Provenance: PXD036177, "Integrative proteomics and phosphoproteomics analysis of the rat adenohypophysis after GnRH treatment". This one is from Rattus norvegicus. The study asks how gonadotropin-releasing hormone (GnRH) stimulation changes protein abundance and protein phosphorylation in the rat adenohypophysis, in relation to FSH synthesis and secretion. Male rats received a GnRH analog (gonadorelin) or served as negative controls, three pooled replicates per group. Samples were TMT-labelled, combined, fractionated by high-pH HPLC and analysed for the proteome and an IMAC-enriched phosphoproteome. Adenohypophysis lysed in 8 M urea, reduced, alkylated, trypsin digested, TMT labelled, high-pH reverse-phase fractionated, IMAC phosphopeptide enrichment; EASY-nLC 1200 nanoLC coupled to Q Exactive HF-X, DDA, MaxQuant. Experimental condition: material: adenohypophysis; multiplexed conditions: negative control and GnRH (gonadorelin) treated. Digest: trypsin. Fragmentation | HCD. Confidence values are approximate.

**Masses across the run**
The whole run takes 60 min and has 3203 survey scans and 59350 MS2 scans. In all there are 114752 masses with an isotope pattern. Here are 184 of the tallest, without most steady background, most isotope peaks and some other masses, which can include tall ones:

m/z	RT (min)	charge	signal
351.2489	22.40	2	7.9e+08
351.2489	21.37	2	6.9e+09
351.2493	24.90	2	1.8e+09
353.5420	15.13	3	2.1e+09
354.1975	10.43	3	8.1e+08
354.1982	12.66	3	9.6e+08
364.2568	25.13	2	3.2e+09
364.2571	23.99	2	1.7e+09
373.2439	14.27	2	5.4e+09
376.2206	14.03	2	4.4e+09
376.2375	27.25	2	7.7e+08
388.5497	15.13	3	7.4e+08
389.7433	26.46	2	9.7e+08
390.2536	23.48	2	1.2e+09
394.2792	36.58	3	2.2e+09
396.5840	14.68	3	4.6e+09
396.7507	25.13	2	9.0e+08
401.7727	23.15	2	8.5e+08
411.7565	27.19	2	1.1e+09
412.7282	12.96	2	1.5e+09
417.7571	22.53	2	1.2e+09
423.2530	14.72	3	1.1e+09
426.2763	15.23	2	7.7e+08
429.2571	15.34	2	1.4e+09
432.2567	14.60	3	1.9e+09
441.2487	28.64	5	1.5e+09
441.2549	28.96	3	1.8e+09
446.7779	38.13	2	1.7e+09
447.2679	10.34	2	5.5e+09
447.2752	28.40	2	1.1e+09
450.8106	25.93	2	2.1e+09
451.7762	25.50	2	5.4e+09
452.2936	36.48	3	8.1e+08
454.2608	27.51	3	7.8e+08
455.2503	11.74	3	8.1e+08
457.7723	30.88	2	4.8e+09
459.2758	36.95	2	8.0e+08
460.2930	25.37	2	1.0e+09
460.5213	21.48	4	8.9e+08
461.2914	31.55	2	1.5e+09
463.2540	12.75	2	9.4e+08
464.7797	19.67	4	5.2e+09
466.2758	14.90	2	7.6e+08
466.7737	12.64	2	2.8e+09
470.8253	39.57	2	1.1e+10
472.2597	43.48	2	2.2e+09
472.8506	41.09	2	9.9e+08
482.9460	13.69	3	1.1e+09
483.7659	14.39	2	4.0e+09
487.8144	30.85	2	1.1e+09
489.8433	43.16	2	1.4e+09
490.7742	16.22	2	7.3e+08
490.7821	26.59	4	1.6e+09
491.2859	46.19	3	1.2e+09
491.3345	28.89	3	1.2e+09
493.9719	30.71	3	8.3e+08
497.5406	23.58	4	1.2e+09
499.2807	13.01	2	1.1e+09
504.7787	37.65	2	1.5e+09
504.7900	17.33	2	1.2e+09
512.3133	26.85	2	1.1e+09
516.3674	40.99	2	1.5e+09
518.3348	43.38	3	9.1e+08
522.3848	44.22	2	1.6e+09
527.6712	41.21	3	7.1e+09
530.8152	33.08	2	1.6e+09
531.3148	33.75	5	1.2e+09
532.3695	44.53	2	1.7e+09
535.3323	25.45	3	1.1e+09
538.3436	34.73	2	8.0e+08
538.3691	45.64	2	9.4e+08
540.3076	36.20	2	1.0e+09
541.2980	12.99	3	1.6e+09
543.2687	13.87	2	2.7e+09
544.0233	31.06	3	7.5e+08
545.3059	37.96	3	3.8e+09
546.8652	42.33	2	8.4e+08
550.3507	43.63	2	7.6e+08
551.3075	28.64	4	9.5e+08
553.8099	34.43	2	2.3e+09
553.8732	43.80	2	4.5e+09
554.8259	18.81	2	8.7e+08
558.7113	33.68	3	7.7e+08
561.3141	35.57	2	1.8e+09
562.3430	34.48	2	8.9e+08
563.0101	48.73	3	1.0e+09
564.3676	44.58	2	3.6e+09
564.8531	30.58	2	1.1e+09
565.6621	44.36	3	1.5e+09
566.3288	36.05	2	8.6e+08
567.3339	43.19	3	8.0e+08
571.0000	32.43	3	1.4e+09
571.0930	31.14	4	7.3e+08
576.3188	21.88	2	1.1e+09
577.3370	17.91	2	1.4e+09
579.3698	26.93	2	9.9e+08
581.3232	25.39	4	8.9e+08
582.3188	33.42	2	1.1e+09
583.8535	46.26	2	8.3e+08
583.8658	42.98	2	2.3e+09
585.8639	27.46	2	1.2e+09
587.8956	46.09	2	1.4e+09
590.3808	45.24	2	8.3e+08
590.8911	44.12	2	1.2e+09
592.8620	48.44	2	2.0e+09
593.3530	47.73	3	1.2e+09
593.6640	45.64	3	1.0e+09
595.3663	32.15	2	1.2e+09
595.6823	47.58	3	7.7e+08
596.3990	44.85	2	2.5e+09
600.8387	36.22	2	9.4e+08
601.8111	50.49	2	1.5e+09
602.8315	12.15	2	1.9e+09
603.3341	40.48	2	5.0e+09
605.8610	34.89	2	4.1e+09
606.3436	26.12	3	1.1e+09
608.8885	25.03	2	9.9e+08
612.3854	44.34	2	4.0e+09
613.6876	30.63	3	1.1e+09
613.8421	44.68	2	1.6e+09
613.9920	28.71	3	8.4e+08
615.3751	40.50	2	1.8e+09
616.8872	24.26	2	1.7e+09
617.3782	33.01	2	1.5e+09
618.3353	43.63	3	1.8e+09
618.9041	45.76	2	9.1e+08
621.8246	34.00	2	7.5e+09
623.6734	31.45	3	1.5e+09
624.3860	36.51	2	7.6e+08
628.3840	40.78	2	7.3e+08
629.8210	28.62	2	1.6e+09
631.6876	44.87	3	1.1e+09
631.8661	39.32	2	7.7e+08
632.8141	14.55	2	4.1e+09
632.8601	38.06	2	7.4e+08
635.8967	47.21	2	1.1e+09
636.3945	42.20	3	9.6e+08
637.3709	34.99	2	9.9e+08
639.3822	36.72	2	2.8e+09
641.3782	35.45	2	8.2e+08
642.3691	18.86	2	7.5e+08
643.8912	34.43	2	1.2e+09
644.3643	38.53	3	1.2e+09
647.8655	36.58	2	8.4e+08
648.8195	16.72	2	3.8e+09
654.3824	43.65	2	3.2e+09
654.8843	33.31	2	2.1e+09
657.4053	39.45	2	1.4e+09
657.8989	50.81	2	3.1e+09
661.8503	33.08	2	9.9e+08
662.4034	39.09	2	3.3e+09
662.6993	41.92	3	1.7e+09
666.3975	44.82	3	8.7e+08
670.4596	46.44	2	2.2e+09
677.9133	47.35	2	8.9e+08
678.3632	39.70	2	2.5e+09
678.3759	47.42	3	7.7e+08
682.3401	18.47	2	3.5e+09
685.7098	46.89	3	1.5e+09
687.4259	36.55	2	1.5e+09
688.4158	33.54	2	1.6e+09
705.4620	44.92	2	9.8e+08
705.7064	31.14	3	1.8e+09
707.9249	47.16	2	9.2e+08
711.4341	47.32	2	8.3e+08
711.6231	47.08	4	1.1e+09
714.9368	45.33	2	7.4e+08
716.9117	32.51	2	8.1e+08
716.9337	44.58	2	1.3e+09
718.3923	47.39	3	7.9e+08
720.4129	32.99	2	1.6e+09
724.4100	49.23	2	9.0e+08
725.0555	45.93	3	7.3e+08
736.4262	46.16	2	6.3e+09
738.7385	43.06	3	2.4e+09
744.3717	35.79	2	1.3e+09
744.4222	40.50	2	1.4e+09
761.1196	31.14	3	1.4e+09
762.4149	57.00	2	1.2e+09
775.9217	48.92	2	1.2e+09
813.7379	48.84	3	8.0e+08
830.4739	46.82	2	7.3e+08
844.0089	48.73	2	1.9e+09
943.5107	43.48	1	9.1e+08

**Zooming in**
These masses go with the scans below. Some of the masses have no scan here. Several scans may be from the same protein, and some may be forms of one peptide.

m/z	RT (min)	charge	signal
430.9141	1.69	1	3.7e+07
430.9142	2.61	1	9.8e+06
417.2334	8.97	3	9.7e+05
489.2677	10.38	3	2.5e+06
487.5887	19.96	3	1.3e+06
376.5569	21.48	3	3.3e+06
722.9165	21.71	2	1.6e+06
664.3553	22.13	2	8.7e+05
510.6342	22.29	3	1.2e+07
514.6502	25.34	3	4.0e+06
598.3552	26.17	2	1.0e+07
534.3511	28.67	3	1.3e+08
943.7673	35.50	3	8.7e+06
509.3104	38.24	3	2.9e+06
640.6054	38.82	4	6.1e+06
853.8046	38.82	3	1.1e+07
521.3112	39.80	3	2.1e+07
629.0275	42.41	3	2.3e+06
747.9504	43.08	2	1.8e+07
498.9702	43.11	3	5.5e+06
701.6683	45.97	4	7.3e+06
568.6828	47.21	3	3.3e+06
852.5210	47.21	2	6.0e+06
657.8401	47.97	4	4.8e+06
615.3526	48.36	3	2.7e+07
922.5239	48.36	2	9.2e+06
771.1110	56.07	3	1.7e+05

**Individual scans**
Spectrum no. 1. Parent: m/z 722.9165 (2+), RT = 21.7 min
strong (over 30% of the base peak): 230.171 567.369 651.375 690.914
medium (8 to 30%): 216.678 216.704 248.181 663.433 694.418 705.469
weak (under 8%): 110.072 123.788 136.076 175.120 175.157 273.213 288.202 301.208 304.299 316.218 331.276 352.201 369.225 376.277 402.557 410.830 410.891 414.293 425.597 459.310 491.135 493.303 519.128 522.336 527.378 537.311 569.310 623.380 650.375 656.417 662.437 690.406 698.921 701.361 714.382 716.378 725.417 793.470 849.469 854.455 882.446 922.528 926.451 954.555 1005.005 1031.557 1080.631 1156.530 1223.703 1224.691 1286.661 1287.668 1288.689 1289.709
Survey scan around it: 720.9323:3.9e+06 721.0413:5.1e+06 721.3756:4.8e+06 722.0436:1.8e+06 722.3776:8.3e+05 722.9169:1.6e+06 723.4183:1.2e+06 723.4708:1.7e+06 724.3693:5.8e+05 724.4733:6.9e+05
Putative peptide: [TMT6plex]-ALIEHEM[Oxidation]K[TMT6plex]
Reliability: 90%
Protein: Acyl-protein thioesterase 2 (Lypla2, Q9QYL8)
Ion assignments: cleaved tag at 230.171; b1+ at 301.208; b2+ at 414.293; immonium H at 110.072; b4+ at 656.417; b3+ at 527.378; a1+ at 273.213; y1+ at 376.277; b6+ at 922.528; y5-CH4SO+ at 854.455; y4-CH4SO+ at 725.417; b5+ at 793.470; y7-CH4SO+ at 1080.631; y6+ at 1031.557

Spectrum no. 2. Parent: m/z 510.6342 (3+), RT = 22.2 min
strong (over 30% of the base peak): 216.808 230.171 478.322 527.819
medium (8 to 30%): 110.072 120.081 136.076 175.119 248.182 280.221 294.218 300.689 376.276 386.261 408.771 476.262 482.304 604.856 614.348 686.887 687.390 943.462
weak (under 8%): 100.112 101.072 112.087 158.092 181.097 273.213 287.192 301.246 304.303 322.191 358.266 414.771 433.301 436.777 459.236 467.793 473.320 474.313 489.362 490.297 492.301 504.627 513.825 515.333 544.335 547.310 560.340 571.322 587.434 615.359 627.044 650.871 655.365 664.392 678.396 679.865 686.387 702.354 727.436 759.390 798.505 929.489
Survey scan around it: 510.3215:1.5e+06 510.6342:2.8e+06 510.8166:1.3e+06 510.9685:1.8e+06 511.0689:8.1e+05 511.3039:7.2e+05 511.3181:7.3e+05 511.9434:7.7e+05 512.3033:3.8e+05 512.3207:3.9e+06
Putative peptide: [TMT6plex]-K[TMT6plex]PSGPEPGFR
Reliability: 99%
Protein: Protein OSCP1 (Oscp1, Q4QQS3)
Ion assignments: cleaved tag at 230.171; b6++ at 527.819; y4+ at 476.262; y9+ at 943.462; y1+ at 175.119; b1++ at 294.218; immonium F at 120.081; b3++ at 386.261; b8++ at 604.856; y4-NH3+ at 459.236; b9++ at 678.396; b4++ at 414.771; b1+ at 587.434; y1-NH3+ at 158.092; prec-H2O+++ at 504.627; immonium R-NH3 at 112.087; y2+ at 322.191; y6+ at 702.354

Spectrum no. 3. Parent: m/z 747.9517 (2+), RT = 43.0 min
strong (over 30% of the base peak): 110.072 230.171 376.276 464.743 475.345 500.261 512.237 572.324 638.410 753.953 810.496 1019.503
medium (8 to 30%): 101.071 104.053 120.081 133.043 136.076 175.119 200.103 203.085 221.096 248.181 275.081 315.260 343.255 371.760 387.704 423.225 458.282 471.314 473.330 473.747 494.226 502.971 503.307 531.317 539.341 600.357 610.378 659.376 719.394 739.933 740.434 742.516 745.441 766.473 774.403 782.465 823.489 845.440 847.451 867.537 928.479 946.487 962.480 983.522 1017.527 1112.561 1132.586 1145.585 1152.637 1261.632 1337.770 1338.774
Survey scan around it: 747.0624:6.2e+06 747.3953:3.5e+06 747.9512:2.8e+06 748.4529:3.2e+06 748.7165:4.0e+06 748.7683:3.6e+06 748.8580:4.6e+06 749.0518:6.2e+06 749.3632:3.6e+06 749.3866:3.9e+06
Putative peptide: [TMT6plex]-LQELTAAYK[TMT6plex]
Reliability: 99%
Protein: mRNA (2'-O-methyladenosine-N(6)-)-methyltransferase (Pcif1, A6JXC6)
Ion assignments: y1+ at 376.276; cleaved tag at 230.171; b1+ at 343.255; immonium Y at 136.076; immonium Q at 101.071; y3+ at 610.378; b3+ at 600.357; y5+ at 782.465; y2+ at 539.341; a1+ at 315.260; b2+ at 471.314

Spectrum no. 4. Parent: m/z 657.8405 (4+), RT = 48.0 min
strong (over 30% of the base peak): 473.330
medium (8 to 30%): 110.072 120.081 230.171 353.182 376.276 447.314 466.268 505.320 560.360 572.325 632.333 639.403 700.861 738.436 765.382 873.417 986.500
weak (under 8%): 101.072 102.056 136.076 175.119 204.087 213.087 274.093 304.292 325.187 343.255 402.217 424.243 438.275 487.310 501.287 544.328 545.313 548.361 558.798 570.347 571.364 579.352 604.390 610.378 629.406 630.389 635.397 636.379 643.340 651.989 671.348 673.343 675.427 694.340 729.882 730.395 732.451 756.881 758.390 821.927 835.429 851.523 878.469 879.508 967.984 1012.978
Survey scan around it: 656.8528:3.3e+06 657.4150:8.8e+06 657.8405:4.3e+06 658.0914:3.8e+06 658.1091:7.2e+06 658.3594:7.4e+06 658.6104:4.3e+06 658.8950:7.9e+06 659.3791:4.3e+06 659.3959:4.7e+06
Putative peptide: no confident match

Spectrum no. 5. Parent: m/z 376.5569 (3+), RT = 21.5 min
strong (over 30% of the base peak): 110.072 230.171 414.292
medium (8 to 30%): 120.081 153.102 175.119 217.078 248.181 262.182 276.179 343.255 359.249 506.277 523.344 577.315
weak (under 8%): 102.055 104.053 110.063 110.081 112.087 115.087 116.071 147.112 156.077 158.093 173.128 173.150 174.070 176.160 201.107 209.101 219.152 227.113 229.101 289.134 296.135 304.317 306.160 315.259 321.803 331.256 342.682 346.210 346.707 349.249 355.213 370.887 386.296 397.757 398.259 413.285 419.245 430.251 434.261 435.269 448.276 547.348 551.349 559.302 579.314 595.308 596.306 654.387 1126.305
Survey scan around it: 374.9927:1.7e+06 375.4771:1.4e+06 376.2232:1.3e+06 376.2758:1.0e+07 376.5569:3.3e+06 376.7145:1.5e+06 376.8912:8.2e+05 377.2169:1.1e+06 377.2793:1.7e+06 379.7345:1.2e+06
Putative peptide: [TMT6plex]-LAHASIMR
Reliability: 99%
Protein: Protein OSCP1 (Oscp1, Q4QQS3)
Ion assignments: immonium H at 110.072; b2+ at 414.292; cleaved tag at 230.171; y1+ at 175.119; y4+ at 506.277; y5+ at 577.315; b1+ at 343.255; b3++ at 276.179; y2-NH3+ at 289.134; y1-NH3+ at 158.093; y3+ at 419.245; a1+ at 315.259; immonium M at 104.053; y2+ at 306.160; a2+ at 386.296; b5++ at 355.213; b3+ at 551.349; immonium R-NH3 at 112.087; y5-H2O+ at 559.302; internal-HAS at 296.135; b5-H2O++ at 346.210

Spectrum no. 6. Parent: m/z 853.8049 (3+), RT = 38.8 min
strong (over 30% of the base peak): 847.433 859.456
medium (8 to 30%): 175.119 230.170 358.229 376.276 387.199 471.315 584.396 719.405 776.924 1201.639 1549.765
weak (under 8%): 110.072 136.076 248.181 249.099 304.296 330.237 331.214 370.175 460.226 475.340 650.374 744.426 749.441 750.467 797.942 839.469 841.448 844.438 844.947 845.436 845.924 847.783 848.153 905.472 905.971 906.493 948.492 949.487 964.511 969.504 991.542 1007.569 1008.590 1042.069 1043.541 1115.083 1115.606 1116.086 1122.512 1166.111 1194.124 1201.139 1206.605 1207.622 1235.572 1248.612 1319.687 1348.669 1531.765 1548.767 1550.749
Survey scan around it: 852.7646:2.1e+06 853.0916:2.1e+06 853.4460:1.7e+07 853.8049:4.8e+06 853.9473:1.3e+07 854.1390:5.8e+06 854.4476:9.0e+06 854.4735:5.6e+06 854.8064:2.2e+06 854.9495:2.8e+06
Putative peptide: [TMT6plex]-TFTAVSEK[TMT6plex]DDQEGAFVK[TMT6plex]
Reliability: 99%
Protein: Bleomycin hydrolase (Blmh, P70645)
Ion assignments: cleaved tag at 230.170; b10++ at 776.924; y1+ at 376.276; b9++ at 719.405; b1+ at 331.214; y12++ at 905.971; y7+ at 1007.569; y5+ at 750.467; b12++ at 905.472; prec-H2O+++ at 847.783; b14++ at 969.504; y2+ at 475.340; y16++ at 1115.083; b5+ at 749.441; b4+ at 650.374; y10++ at 797.942

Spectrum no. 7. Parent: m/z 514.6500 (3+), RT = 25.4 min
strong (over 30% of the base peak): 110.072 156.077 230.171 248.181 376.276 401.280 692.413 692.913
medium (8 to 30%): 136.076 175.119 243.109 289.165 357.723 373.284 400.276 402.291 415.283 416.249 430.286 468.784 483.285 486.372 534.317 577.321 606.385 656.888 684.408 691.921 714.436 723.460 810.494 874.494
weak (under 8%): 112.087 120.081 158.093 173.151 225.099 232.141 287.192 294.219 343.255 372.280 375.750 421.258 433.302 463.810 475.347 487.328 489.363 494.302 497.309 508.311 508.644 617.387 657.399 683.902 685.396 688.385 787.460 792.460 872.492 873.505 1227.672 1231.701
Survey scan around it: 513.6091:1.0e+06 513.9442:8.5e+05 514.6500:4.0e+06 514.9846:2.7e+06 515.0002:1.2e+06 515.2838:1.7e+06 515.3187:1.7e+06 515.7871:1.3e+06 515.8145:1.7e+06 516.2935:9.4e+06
Putative peptide: [TMT6plex]-YK[TMT6plex]GEMVK[TMT6plex]
Reliability: 90%
Protein: mRNA (2'-O-methyladenosine-N(6)-)-methyltransferase (Pcif1, A6JXC6)
Ion assignments: cleaved tag at 230.171; y1+ at 376.276; immonium Y at 136.076; b4++ at 468.784; y3+ at 606.385; prec-H2O+++ at 508.644; y5+ at 792.460; b2++ at 375.750; y2+ at 475.347

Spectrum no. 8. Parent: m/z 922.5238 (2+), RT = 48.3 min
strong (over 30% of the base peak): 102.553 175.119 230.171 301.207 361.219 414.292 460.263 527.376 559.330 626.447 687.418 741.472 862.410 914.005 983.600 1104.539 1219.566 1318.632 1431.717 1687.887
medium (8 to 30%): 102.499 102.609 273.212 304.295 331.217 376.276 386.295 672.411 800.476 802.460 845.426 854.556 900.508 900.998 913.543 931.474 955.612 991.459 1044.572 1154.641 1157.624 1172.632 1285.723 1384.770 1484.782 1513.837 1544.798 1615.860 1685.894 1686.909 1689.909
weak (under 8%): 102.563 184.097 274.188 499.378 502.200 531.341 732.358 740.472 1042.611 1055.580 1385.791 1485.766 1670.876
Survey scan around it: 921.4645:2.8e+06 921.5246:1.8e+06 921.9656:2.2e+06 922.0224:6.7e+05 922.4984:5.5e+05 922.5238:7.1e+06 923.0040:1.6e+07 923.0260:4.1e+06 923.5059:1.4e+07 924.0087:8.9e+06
Putative peptide: [TMT6plex]-TEVIQLEDTLAQVR
Reliability: 99%
Protein: E3 ubiquitin protein ligase (Rnf20, D3ZYQ9)
Ion assignments: cleaved tag at 230.171; y1+ at 175.119; y6+ at 687.418; b3+ at 559.330; prec-NH3++ at 914.005; b2+ at 460.263; b4+ at 672.411; b8+ at 1157.624; b6+ at 913.543; b5+ at 800.476; b1+ at 331.217; y10+ at 1172.632; y11+ at 1285.723; y8+ at 931.474; y12+ at 1384.770; y9+ at 1044.572; y13+ at 1513.837; b7+ at 1042.611; y2+ at 274.188; a3+ at 531.341
Apparently also in the isolation window: [TMT6plex]-AILVDLEPGTMDSVR [z=2] - y3+ at 361.219; b2+ at 414.292; b3+ at 527.376; b4+ at 626.447; b5+ at 741.472; b6+ at 854.556; y8+ at 862.410; b7+ at 983.600; y9+ at 991.459; y10+ at 1104.539; y11+ at 1219.566; y12+ at 1318.632; y13+ at 1431.717; b12+ at 1484.782; y14+ at 1544.798

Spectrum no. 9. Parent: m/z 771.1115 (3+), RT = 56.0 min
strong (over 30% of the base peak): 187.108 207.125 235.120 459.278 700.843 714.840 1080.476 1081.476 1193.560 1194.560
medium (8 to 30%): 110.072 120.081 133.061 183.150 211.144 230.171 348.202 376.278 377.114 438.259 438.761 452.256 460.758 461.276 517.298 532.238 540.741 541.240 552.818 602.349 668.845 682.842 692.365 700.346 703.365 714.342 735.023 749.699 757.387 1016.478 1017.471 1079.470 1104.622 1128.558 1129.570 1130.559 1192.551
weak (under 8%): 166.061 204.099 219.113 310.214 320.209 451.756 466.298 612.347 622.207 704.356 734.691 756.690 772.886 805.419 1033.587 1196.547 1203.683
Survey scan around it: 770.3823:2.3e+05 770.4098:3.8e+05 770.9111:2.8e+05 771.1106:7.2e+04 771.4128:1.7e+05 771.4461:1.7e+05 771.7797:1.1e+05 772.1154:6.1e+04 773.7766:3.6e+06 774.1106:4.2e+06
Putative peptide: [TMT6plex]-HVPEEVLAVLEQEPIVLPA
Reliability: 60%
Runners-up: anything else - 40%
Protein: Bleomycin hydrolase (Blmh, P70645), if the peptide is right
Ion assignments: y2+ at 187.108; immonium H at 110.072; b6++ at 460.758; b8++ at 552.818; b9++ at 602.349; cleaved tag at 230.171; b7++ at 517.298; b8+ at 1104.622; b7+ at 1033.587; b2+ at 466.298; b6-H2O++ at 451.756; b9+ at 1203.683

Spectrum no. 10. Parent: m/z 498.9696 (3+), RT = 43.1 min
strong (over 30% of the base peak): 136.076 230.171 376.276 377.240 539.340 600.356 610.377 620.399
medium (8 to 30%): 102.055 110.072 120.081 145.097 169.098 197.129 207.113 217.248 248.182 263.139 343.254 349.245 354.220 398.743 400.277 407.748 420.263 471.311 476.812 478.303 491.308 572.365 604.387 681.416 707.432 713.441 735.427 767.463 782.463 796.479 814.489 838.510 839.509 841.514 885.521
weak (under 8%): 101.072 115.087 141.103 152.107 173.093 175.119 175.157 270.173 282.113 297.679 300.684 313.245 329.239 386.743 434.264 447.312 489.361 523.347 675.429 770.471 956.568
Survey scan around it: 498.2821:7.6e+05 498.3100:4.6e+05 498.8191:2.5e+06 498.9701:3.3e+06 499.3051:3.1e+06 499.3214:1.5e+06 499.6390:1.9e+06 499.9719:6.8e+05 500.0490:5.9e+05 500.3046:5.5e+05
The same neutral mass as scan 3, at another charge and at about the same time. The peaks in common include that scan's b1+, b2+, b3+, y1+, y2+, y3+ and y5+.
Putative peptide: [TMT6plex]-LQELTAAYK[TMT6plex]
Reliability: 99%
Protein: mRNA (2'-O-methyladenosine-N(6)-)-methyltransferase (Pcif1, A6JXC6)
Ion assignments: y1+ at 376.276; b3+ at 600.356; y2+ at 539.340; cleaved tag at 230.171; y3+ at 610.377; immonium Y at 136.076; b5-H2O+ at 796.479; b4+ at 713.441; y4+ at 681.416; b2+ at 471.311; b5+ at 814.489; b1+ at 343.254; y5+ at 782.463; b6+ at 885.521; immonium E at 102.055; a3+ at 572.365; internal-TA-CO at 145.097; y2++ at 270.173; internal-TA at 173.093; b7+ at 956.568; immonium Q at 101.072

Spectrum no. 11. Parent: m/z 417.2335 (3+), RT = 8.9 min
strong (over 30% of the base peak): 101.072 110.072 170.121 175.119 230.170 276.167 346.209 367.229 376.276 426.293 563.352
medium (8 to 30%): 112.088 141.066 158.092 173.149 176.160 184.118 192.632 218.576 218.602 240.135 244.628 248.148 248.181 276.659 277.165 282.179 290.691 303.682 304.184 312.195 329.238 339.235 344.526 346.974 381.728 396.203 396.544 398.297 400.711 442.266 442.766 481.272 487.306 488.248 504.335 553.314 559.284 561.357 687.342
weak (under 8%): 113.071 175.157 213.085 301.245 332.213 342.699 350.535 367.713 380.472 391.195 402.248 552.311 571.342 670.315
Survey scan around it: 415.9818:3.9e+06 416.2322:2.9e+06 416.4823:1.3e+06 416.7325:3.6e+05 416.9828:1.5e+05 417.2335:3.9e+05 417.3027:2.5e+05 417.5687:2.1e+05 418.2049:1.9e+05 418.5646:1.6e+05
Putative peptide: [TMT6plex]-PVHQAPDTR
Reliability: 99%
Protein: Zinc finger FYVE-type containing 19 (Zfyve19, A0A8I6GL48)
Ion assignments: y2+ at 276.167; immonium H at 110.072; cleaved tag at 230.170; immonium Q at 101.072; y1+ at 175.119; b2+ at 426.293; b4++ at 346.209; b3+ at 563.352; y4+ at 488.248; y5+ at 559.284; y1-NH3+ at 158.092; b3++ at 282.179; b5++ at 381.728; a2+ at 398.297; y6+ at 687.342; y4++ at 244.628; immonium R-NH3 at 112.088; y6-NH3+ at 670.315; y3+ at 391.195

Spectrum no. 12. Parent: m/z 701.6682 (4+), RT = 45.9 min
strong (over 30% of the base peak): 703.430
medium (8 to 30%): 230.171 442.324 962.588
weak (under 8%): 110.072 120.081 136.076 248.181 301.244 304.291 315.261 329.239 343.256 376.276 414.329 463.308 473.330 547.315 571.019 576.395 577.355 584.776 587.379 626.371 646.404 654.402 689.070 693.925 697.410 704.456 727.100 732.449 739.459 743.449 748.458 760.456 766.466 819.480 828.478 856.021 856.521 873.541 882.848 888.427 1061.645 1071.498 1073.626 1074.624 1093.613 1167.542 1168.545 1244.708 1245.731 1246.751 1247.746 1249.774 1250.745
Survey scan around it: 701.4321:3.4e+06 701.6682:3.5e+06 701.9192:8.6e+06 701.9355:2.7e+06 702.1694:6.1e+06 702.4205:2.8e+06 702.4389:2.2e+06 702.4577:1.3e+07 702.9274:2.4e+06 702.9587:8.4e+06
Putative peptide: [TMT6plex]-K[TMT6plex]FTEELFK[TMT6plex]PQELYSK[TMT6plex]
Reliability: 90%
Protein: Protein OSCP1 (Oscp1, Q4QQS3)
Ion assignments: cleaved tag at 230.171; y1+ at 376.276; y2+ at 463.308; y3+ at 626.371; b8+++ at 571.019; b5++ at 547.315; b8++ isotope at 856.521; y4+ at 739.459; b11+++ at 689.070; immonium Y at 136.076; immonium F at 120.081; prec-NH3++++ at 697.410; b8++ at 856.021

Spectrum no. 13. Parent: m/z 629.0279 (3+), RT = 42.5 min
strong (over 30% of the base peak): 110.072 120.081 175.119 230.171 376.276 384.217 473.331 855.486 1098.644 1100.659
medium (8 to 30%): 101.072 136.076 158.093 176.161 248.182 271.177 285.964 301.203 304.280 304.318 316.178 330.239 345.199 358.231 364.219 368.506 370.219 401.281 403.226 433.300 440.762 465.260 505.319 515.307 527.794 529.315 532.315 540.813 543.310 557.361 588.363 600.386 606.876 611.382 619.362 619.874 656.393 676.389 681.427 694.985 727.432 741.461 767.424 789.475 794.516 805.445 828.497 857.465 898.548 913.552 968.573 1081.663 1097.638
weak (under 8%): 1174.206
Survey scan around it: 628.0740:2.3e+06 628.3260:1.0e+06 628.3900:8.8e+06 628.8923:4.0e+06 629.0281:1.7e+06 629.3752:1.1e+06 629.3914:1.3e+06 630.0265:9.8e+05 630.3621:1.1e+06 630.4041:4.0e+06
Putative peptide: [TMT6plex]-ADLTHLLSPQM[Oxidation]GK[TMT6plex]
Reliability: 99%
Protein: Exportin-4 (Xpo4, A0ABK0LER7)
Ion assignments: cleaved tag at 230.171; y1+ at 376.276; immonium H at 110.072; b5++ at 384.217; immonium Q at 101.072; y2+ at 433.300; b6++ at 440.762; y5+ at 805.445; b5+ at 767.424; b3+ at 529.315; y5++ at 403.226; y9-H2O++ at 619.362; b8++ at 540.813; b1+ at 301.203
Apparently also in the isolation window: [TMT6plex]-QANLAQLLR [z=2] - y1+ at 175.119; b3+ at 543.310; y5+ at 600.386; b4+ at 656.393; b5+ at 727.432; b6+ at 855.486; y8+ at 898.548; b7+ at 968.573; b8+ at 1081.663

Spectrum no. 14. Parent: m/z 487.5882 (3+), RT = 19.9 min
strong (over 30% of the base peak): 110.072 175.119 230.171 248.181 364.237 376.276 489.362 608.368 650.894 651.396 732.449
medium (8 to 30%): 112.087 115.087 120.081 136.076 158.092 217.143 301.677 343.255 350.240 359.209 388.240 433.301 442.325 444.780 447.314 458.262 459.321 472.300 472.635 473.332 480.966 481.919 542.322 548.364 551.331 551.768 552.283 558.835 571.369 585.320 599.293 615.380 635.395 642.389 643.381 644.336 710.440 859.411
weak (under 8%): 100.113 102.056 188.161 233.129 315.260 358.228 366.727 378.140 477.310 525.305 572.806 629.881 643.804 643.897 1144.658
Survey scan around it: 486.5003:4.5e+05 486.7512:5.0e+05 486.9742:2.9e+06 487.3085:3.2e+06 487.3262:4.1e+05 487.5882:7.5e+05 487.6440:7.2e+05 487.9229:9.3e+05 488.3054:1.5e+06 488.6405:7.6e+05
Putative peptide: [TMT6plex]-ESRPYYFNR
Reliability: 90%
Protein: mRNA (2'-O-methyladenosine-N(6)-)-methyltransferase (Pcif1, A6JXC6)
Ion assignments: cleaved tag at 230.171; y1+ at 175.119; immonium Y at 136.076; immonium R-NH3 at 112.087; immonium F at 120.081; b3++ at 301.677; b3-NH3+ at 585.320; b1+ at 359.209; y8++ at 551.768; y4+ at 599.293; y6+ at 859.411; prec-NH3+++ at 481.919; y1-NH3+ at 158.092; immonium E at 102.056

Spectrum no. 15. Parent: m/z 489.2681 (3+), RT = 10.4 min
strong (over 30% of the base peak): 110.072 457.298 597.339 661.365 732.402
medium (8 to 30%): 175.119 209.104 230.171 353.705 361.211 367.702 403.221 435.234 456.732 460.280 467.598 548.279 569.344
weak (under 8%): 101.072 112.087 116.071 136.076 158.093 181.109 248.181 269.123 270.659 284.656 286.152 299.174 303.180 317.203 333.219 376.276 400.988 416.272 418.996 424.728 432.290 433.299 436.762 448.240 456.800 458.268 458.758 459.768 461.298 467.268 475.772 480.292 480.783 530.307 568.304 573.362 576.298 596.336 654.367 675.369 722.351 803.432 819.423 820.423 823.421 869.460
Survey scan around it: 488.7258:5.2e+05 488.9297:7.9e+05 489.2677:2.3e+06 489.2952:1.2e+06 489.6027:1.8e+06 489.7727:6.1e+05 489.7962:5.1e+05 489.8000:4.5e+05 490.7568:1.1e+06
Putative peptide: [TMT6plex]-MVHHALSSAQR
Reliability: 99%
Protein: Atlastin GTPase 2 (Atl2, A0A0G2JZY7)
Ion assignments: immonium H at 110.072; b3+ at 597.339; y7+ at 732.402; y6+ at 661.365; y1+ at 175.119; b2+ at 460.280; b4++ at 367.702; y5+ at 548.279; b5++ at 403.221; cleaved tag at 230.171; a3+ at 569.344; y8++ at 435.234; b1+ at 361.211; internal-HA at 209.104; y1-NH3+ at 158.093; internal-HA-CO at 181.109; immonium R-NH3 at 112.087; y2-NH3+ at 286.152; y8+ at 869.460; immonium Q at 101.072; b6++ at 459.768; a1+ at 333.219; b3++ at 299.174; y2+ at 303.180

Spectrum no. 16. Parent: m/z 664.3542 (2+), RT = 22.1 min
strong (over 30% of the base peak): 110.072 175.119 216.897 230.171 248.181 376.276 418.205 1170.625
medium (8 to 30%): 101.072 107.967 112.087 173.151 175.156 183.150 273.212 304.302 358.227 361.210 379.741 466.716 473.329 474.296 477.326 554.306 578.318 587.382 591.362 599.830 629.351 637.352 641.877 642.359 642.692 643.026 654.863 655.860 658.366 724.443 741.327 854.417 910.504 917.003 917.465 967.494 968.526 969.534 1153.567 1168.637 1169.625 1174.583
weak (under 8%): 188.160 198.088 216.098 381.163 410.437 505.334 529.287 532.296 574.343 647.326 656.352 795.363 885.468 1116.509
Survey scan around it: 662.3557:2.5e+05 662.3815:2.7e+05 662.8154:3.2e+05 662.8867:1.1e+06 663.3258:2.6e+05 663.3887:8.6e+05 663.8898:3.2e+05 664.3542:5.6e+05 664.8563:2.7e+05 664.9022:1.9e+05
Putative peptide: [TMT6plex]-MLIHADQDR
Reliability: 99%
Protein: Coatomer subunit beta (Copb1, P23514)
Ion assignments: cleaved tag at 230.171; y1+ at 175.119; y3+ at 418.205; immonium H at 110.072; b6+ at 910.504; b2+ at 474.296; immonium R-NH3 at 112.087; b1+ at 361.210; b3+ at 587.382; b4+ at 724.443; immonium Q at 101.072; y7+ at 854.417; y6+ at 741.327; y8+ at 967.494

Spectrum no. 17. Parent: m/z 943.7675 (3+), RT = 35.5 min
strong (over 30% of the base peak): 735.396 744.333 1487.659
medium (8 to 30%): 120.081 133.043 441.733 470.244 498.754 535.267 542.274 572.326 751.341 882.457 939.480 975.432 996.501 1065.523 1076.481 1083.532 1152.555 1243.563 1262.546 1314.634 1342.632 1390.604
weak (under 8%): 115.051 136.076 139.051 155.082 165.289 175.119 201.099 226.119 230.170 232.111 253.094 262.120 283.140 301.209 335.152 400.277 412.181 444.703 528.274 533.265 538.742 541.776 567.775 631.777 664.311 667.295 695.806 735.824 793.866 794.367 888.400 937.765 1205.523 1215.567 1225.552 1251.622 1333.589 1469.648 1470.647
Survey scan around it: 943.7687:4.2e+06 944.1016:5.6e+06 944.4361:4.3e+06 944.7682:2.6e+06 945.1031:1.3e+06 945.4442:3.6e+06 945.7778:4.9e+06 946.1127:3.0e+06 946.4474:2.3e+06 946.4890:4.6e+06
Putative peptide: [TMT6plex]-AVGDYFGGSC[Carbamidomethyl]VPGAGETSHSESLC[Carbamidomethyl]R
Reliability: 99%
Protein: Melanotransferrin (Meltf, A6IRV3)
Ion assignments: y14+ at 1487.659; y14++ at 744.333; b5+ at 735.396; b10+ at 1243.563; b6+ at 882.457; b11+ at 1342.632; immonium F at 120.081; immonium C(cam) at 133.043; b4+ at 572.326; b9+ at 1083.532; y11+ at 1262.546; b8+ at 996.501; y6+ at 751.341; b7+ at 939.480; b9-H2O+ at 1065.523; y13+ at 1390.604; y9+ at 1076.481; y8+ at 975.432; y4+ at 535.267; a11+ at 1314.634; y7+ at 888.400; internal-PGA at 226.119; y14-NH3++ at 735.824; a10+ at 1215.567; y15++ isotope at 794.367; b2+ at 400.277; internal-PGAGE at 412.181; y1+ at 175.119; y14-H2O+ isotope at 1470.647; y11++ at 631.777; y14-H2O+ at 1469.648; y5+ at 664.311; y15++ at 793.866; y12+ at 1333.589; y12++ at 667.295; cleaved tag at 230.170; b10-H2O+ at 1225.552; internal-PG at 155.082; y2+ at 335.152; b1+ at 301.209; y9++ at 538.742; y7++ at 444.703; internal-PGAG at 283.140; y13++ at 695.806; prec-H2O+++ at 937.765; y10+ at 1205.523; internal-FGG at 262.120; immonium Y at 136.076; internal-GG at 115.051

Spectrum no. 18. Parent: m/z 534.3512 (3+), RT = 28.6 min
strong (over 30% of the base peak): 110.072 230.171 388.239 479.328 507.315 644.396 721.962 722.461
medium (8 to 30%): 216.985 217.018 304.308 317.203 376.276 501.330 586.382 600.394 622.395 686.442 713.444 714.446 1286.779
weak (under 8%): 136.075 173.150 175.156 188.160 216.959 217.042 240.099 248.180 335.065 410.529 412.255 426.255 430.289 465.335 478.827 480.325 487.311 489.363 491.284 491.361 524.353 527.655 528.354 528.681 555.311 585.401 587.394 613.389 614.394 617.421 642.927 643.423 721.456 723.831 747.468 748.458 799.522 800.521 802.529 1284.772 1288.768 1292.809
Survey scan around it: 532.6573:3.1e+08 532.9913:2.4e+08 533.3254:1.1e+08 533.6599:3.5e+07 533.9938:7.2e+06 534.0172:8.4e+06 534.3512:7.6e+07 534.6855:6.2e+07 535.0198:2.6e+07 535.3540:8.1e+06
Putative peptide: [TMT6plex]-SLGLK[TMT6plex]PGNK[TMT6plex]
Reliability: 99%
Protein: Eukaryotic translation elongation factor 1 epsilon 1 (Eef1e1, A0A8I6A4G8)
Ion assignments: cleaved tag at 230.171; y4+ at 644.396; b5++ at 479.328; y1+ at 376.276; y7++ at 586.382; b4+ at 600.394; y5++ at 501.330; b1+ at 317.203; prec-NH3+++ at 528.681; b3+ at 487.311; b2+ at 430.289; y8++ isotope at 643.423; b8++ at 613.389; y8++ at 642.927; prec-H2O+++ at 528.354

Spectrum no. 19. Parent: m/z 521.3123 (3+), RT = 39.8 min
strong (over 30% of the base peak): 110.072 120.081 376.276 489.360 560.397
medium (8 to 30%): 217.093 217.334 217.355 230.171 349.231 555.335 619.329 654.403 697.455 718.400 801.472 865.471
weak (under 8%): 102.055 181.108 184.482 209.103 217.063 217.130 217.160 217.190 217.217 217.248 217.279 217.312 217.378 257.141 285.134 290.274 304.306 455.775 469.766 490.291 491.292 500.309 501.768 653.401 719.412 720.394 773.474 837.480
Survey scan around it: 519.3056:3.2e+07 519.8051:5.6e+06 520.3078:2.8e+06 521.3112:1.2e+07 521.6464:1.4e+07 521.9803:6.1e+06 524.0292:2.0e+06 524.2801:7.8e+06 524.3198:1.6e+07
Putative peptide: [TMT6plex]-M[Oxidation]LEVFHAIK[TMT6plex]
Reliability: 99%
Protein: Coatomer subunit beta (Copb1, P23514)
Ion assignments: immonium H at 110.072; y3+ at 560.397; y2+ at 489.360; immonium F at 120.081; y1+ at 376.276; b5-CH4SO+ at 801.472; b4-CH4SO+ at 654.403; b5+ at 865.471; b4+ at 718.400; b3-CH4SO+ at 555.335; b3+ at 619.329; y4++ at 349.231; y4+ at 697.455; cleaved tag at 230.171; internal-HA at 209.103; internal-FH-CO at 257.141; internal-HA-CO at 181.108; internal-FH at 285.134; a5+ at 837.480; b6++ at 501.768; immonium E at 102.055; b2+ at 490.291

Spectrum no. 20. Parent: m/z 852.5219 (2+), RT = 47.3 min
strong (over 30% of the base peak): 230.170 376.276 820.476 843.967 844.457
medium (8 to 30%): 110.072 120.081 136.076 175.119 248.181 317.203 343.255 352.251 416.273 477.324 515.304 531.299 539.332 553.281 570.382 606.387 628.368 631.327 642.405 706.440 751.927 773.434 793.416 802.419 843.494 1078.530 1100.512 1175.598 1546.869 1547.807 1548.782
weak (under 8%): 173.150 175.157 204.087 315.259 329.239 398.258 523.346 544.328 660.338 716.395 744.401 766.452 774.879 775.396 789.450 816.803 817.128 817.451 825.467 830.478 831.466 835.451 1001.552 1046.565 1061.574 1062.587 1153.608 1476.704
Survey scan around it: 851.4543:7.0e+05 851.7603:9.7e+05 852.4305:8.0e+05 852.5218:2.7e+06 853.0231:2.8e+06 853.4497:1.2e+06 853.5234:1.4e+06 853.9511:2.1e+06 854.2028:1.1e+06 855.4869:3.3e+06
Putative peptide: [TMT6plex]-SVQQTVELLTK[TMT6plex]
Reliability: 90%
Protein: Mediator of RNA polymerase II transcription subunit 20 (Med20, Q5XIE9)
Ion assignments: cleaved tag at 230.170; y1+ at 376.276; b1+ at 317.203; b2+ at 416.273; y2+ at 477.324; b5+ at 773.434; b2-H2O+ at 398.258; b3+ at 544.328; b7+ at 1001.552

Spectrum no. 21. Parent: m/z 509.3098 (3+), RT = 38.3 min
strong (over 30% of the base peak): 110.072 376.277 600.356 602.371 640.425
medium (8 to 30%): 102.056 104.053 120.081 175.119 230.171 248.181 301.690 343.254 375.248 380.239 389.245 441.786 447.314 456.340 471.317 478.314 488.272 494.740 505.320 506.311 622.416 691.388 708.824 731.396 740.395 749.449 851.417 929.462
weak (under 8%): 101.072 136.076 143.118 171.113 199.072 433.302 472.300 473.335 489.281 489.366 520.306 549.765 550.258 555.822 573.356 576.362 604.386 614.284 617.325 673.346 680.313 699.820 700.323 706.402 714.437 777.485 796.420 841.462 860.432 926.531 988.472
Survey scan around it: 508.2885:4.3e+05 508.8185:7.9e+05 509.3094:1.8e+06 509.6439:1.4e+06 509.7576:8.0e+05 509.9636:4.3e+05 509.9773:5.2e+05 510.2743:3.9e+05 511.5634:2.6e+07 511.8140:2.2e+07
Putative peptide: [TMT6plex]-IIPSHFPEK[TMT6plex]
Reliability: 99%
Protein: REL proto-oncogene, NF-kB subunit (Rel, F1M5R1)
Ion assignments: immonium H at 110.072; y3+ at 602.371; y1+ at 376.277; b4+ at 640.425; cleaved tag at 230.171; immonium F at 120.081; b2+ at 456.340; b5++ at 389.245; immonium E at 102.056; y3++ at 301.690; y2+ at 505.320; b4-H2O+ at 622.416; b5-H2O++ at 380.239; b1+ at 343.254; b5+ at 777.485

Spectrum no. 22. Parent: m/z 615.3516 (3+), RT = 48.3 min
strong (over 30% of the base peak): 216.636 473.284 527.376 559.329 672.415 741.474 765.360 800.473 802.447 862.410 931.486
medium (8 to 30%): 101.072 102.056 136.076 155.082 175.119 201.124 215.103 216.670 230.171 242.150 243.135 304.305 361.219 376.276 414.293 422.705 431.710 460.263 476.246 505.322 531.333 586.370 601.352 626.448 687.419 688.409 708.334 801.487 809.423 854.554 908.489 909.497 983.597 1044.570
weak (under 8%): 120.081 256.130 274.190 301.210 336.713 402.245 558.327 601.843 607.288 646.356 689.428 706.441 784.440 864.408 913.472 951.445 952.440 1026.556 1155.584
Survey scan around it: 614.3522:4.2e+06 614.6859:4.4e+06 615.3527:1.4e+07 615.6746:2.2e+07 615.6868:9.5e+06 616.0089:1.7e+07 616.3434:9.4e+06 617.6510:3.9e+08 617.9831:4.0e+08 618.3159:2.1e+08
The same neutral mass as scan 8, in a different charge state and at about the same time. The peaks in common include scan 8's b3+, b4+, b5+, y1+, y2+, y6+, y8+ and y9+.
Putative peptide: [TMT6plex]-TEVIQLEDTLAQVR
Reliability: 99%
Protein: E3 ubiquitin protein ligase (Rnf20, D3ZYQ9)
Ion assignments: b3+ at 559.329; b4+ at 672.415; b5+ at 800.473; y7+ at 802.447; y4+ at 473.284; y8+ at 931.486; immonium E at 102.056; b2+ at 460.263; y1+ at 175.119; y6+ at 687.419; cleaved tag at 230.171; immonium Q at 101.072; y9+ at 1044.570; y5+ at 586.370; a3+ at 531.333; y8-H2O+ at 913.472; y3+ at 402.245; y2+ at 274.190; y7-H2O+ at 784.440; y9-H2O+ at 1026.556
Apparently also in the isolation window: [TMT6plex]-AILVDLEPGTMDSVR [z=3] - y3+ at 361.219; b2+ at 414.293; y4+ at 476.246; b3+ at 527.376; y5+ at 607.288; b4+ at 626.448; y6+ at 708.334; b5+ at 741.474; y7+ at 765.360; b6+ at 854.554; y8+ at 862.410; b7+ at 983.597

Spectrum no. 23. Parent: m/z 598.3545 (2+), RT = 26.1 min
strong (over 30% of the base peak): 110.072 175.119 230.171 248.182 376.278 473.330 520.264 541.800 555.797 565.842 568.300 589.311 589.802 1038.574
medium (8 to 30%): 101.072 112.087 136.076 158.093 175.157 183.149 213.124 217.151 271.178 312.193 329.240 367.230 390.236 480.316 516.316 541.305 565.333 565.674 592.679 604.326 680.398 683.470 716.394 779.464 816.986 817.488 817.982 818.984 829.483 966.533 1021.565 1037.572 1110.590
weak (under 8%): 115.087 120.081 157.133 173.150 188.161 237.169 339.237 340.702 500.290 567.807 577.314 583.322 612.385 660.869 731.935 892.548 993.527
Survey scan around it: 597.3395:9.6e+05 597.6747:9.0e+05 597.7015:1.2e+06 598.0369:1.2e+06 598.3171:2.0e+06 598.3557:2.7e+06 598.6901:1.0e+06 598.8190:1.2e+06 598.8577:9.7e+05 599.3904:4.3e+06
Putative peptide: [TMT6plex]-HLAEVLER
Reliability: 98%
Protein: E3 ubiquitin protein ligase (Rnf20, D3ZYQ9)
Ion assignments: cleaved tag at 230.171; y1+ at 175.119; immonium H at 110.072; b1+ at 367.230; y7+ at 829.483; b4+ at 680.398; b5+ at 779.464; y6+ at 716.394; immonium R-NH3 at 112.087; y4+ at 516.316; b5++ at 390.236; b2+ at 480.316; y1-NH3+ at 158.093; b4++ at 340.702; a1+ at 339.237; b6+ at 892.548

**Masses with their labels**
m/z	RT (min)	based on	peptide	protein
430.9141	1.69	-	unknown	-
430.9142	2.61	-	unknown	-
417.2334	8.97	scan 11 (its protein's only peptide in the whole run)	[TMT6plex]-PVHQAPDTR	Zfyve19 (rests on one peptide)
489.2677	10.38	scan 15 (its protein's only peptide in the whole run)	[TMT6plex]-MVHHALSSAQR	Atl2 (rests on one peptide)
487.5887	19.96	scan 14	[TMT6plex]-ESRPYYFNR	Pcif1
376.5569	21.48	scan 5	[TMT6plex]-LAHASIMR	Oscp1
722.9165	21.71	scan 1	[TMT6plex]-ALIEHEM[Oxidation]K[TMT6plex]	Lypla2
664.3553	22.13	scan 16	[TMT6plex]-MLIHADQDR	Copb1
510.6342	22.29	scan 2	[TMT6plex]-K[TMT6plex]PSGPEPGFR	Oscp1
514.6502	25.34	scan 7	[TMT6plex]-YK[TMT6plex]GEMVK[TMT6plex]	Pcif1
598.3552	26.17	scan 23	[TMT6plex]-HLAEVLER	Rnf20
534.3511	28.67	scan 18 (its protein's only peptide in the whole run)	[TMT6plex]-SLGLK[TMT6plex]PGNK[TMT6plex]	Eef1e1 (rests on one peptide)
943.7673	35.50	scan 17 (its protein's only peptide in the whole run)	[TMT6plex]-AVGDYFGGSC[Carbamidomethyl]VPGAGETSHSESLC[Carbamidomethyl]R	Meltf (rests on one peptide)
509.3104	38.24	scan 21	[TMT6plex]-IIPSHFPEK[TMT6plex]	Rel
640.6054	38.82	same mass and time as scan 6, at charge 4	[TMT6plex]-TFTAVSEK[TMT6plex]DDQEGAFVK[TMT6plex]	Blmh
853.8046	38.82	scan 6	[TMT6plex]-TFTAVSEK[TMT6plex]DDQEGAFVK[TMT6plex]	Blmh
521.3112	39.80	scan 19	[TMT6plex]-M[Oxidation]LEVFHAIK[TMT6plex]	Copb1
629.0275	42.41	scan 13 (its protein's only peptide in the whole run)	[TMT6plex]-ADLTHLLSPQM[Oxidation]GK[TMT6plex]	Xpo4 (rests on one peptide)
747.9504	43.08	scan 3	[TMT6plex]-LQELTAAYK[TMT6plex]	Pcif1
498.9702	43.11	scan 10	[TMT6plex]-LQELTAAYK[TMT6plex]	Pcif1
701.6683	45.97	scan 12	[TMT6plex]-K[TMT6plex]FTEELFK[TMT6plex]PQELYSK[TMT6plex]	Oscp1
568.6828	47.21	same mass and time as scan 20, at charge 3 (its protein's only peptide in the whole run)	[TMT6plex]-SVQQTVELLTK[TMT6plex]	Med20 (rests on one peptide)
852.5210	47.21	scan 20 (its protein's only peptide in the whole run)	[TMT6plex]-SVQQTVELLTK[TMT6plex]	Med20 (rests on one peptide)
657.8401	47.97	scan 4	unknown	-
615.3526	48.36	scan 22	[TMT6plex]-TEVIQLEDTLAQVR	Rnf20
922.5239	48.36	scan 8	[TMT6plex]-TEVIQLEDTLAQVR	Rnf20
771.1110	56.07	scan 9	[TMT6plex]-HVPEEVLAVLEQEPIVLPA (uncertain)	Blmh, if the peptide is right

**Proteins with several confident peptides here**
- Scans 2, 5 and 12: 3 peptides of Protein OSCP1 (Oscp1, Q4QQS3). These scans cover residues 50-64, 74-81 and 300-309 of its 379 residues.
- Scans 3, 7, 10 and 14: 3 peptides of mRNA (2'-O-methyladenosine-N(6)-)-methyltransferase (Pcif1, A6JXC6). These scans cover residues 57-65, 431-437 and 659-667 of its 704 residues.
- Scans 8, 22 and 23: 2 peptides of E3 ubiquitin protein ligase (Rnf20, D3ZYQ9). These scans cover residues 291-298 and 436-449 of its 973 residues.
- Scans 16 and 19: 2 peptides of Coatomer subunit beta (Copb1, P23514). These scans cover residues 196-204 and 442-450 of its 953 residues.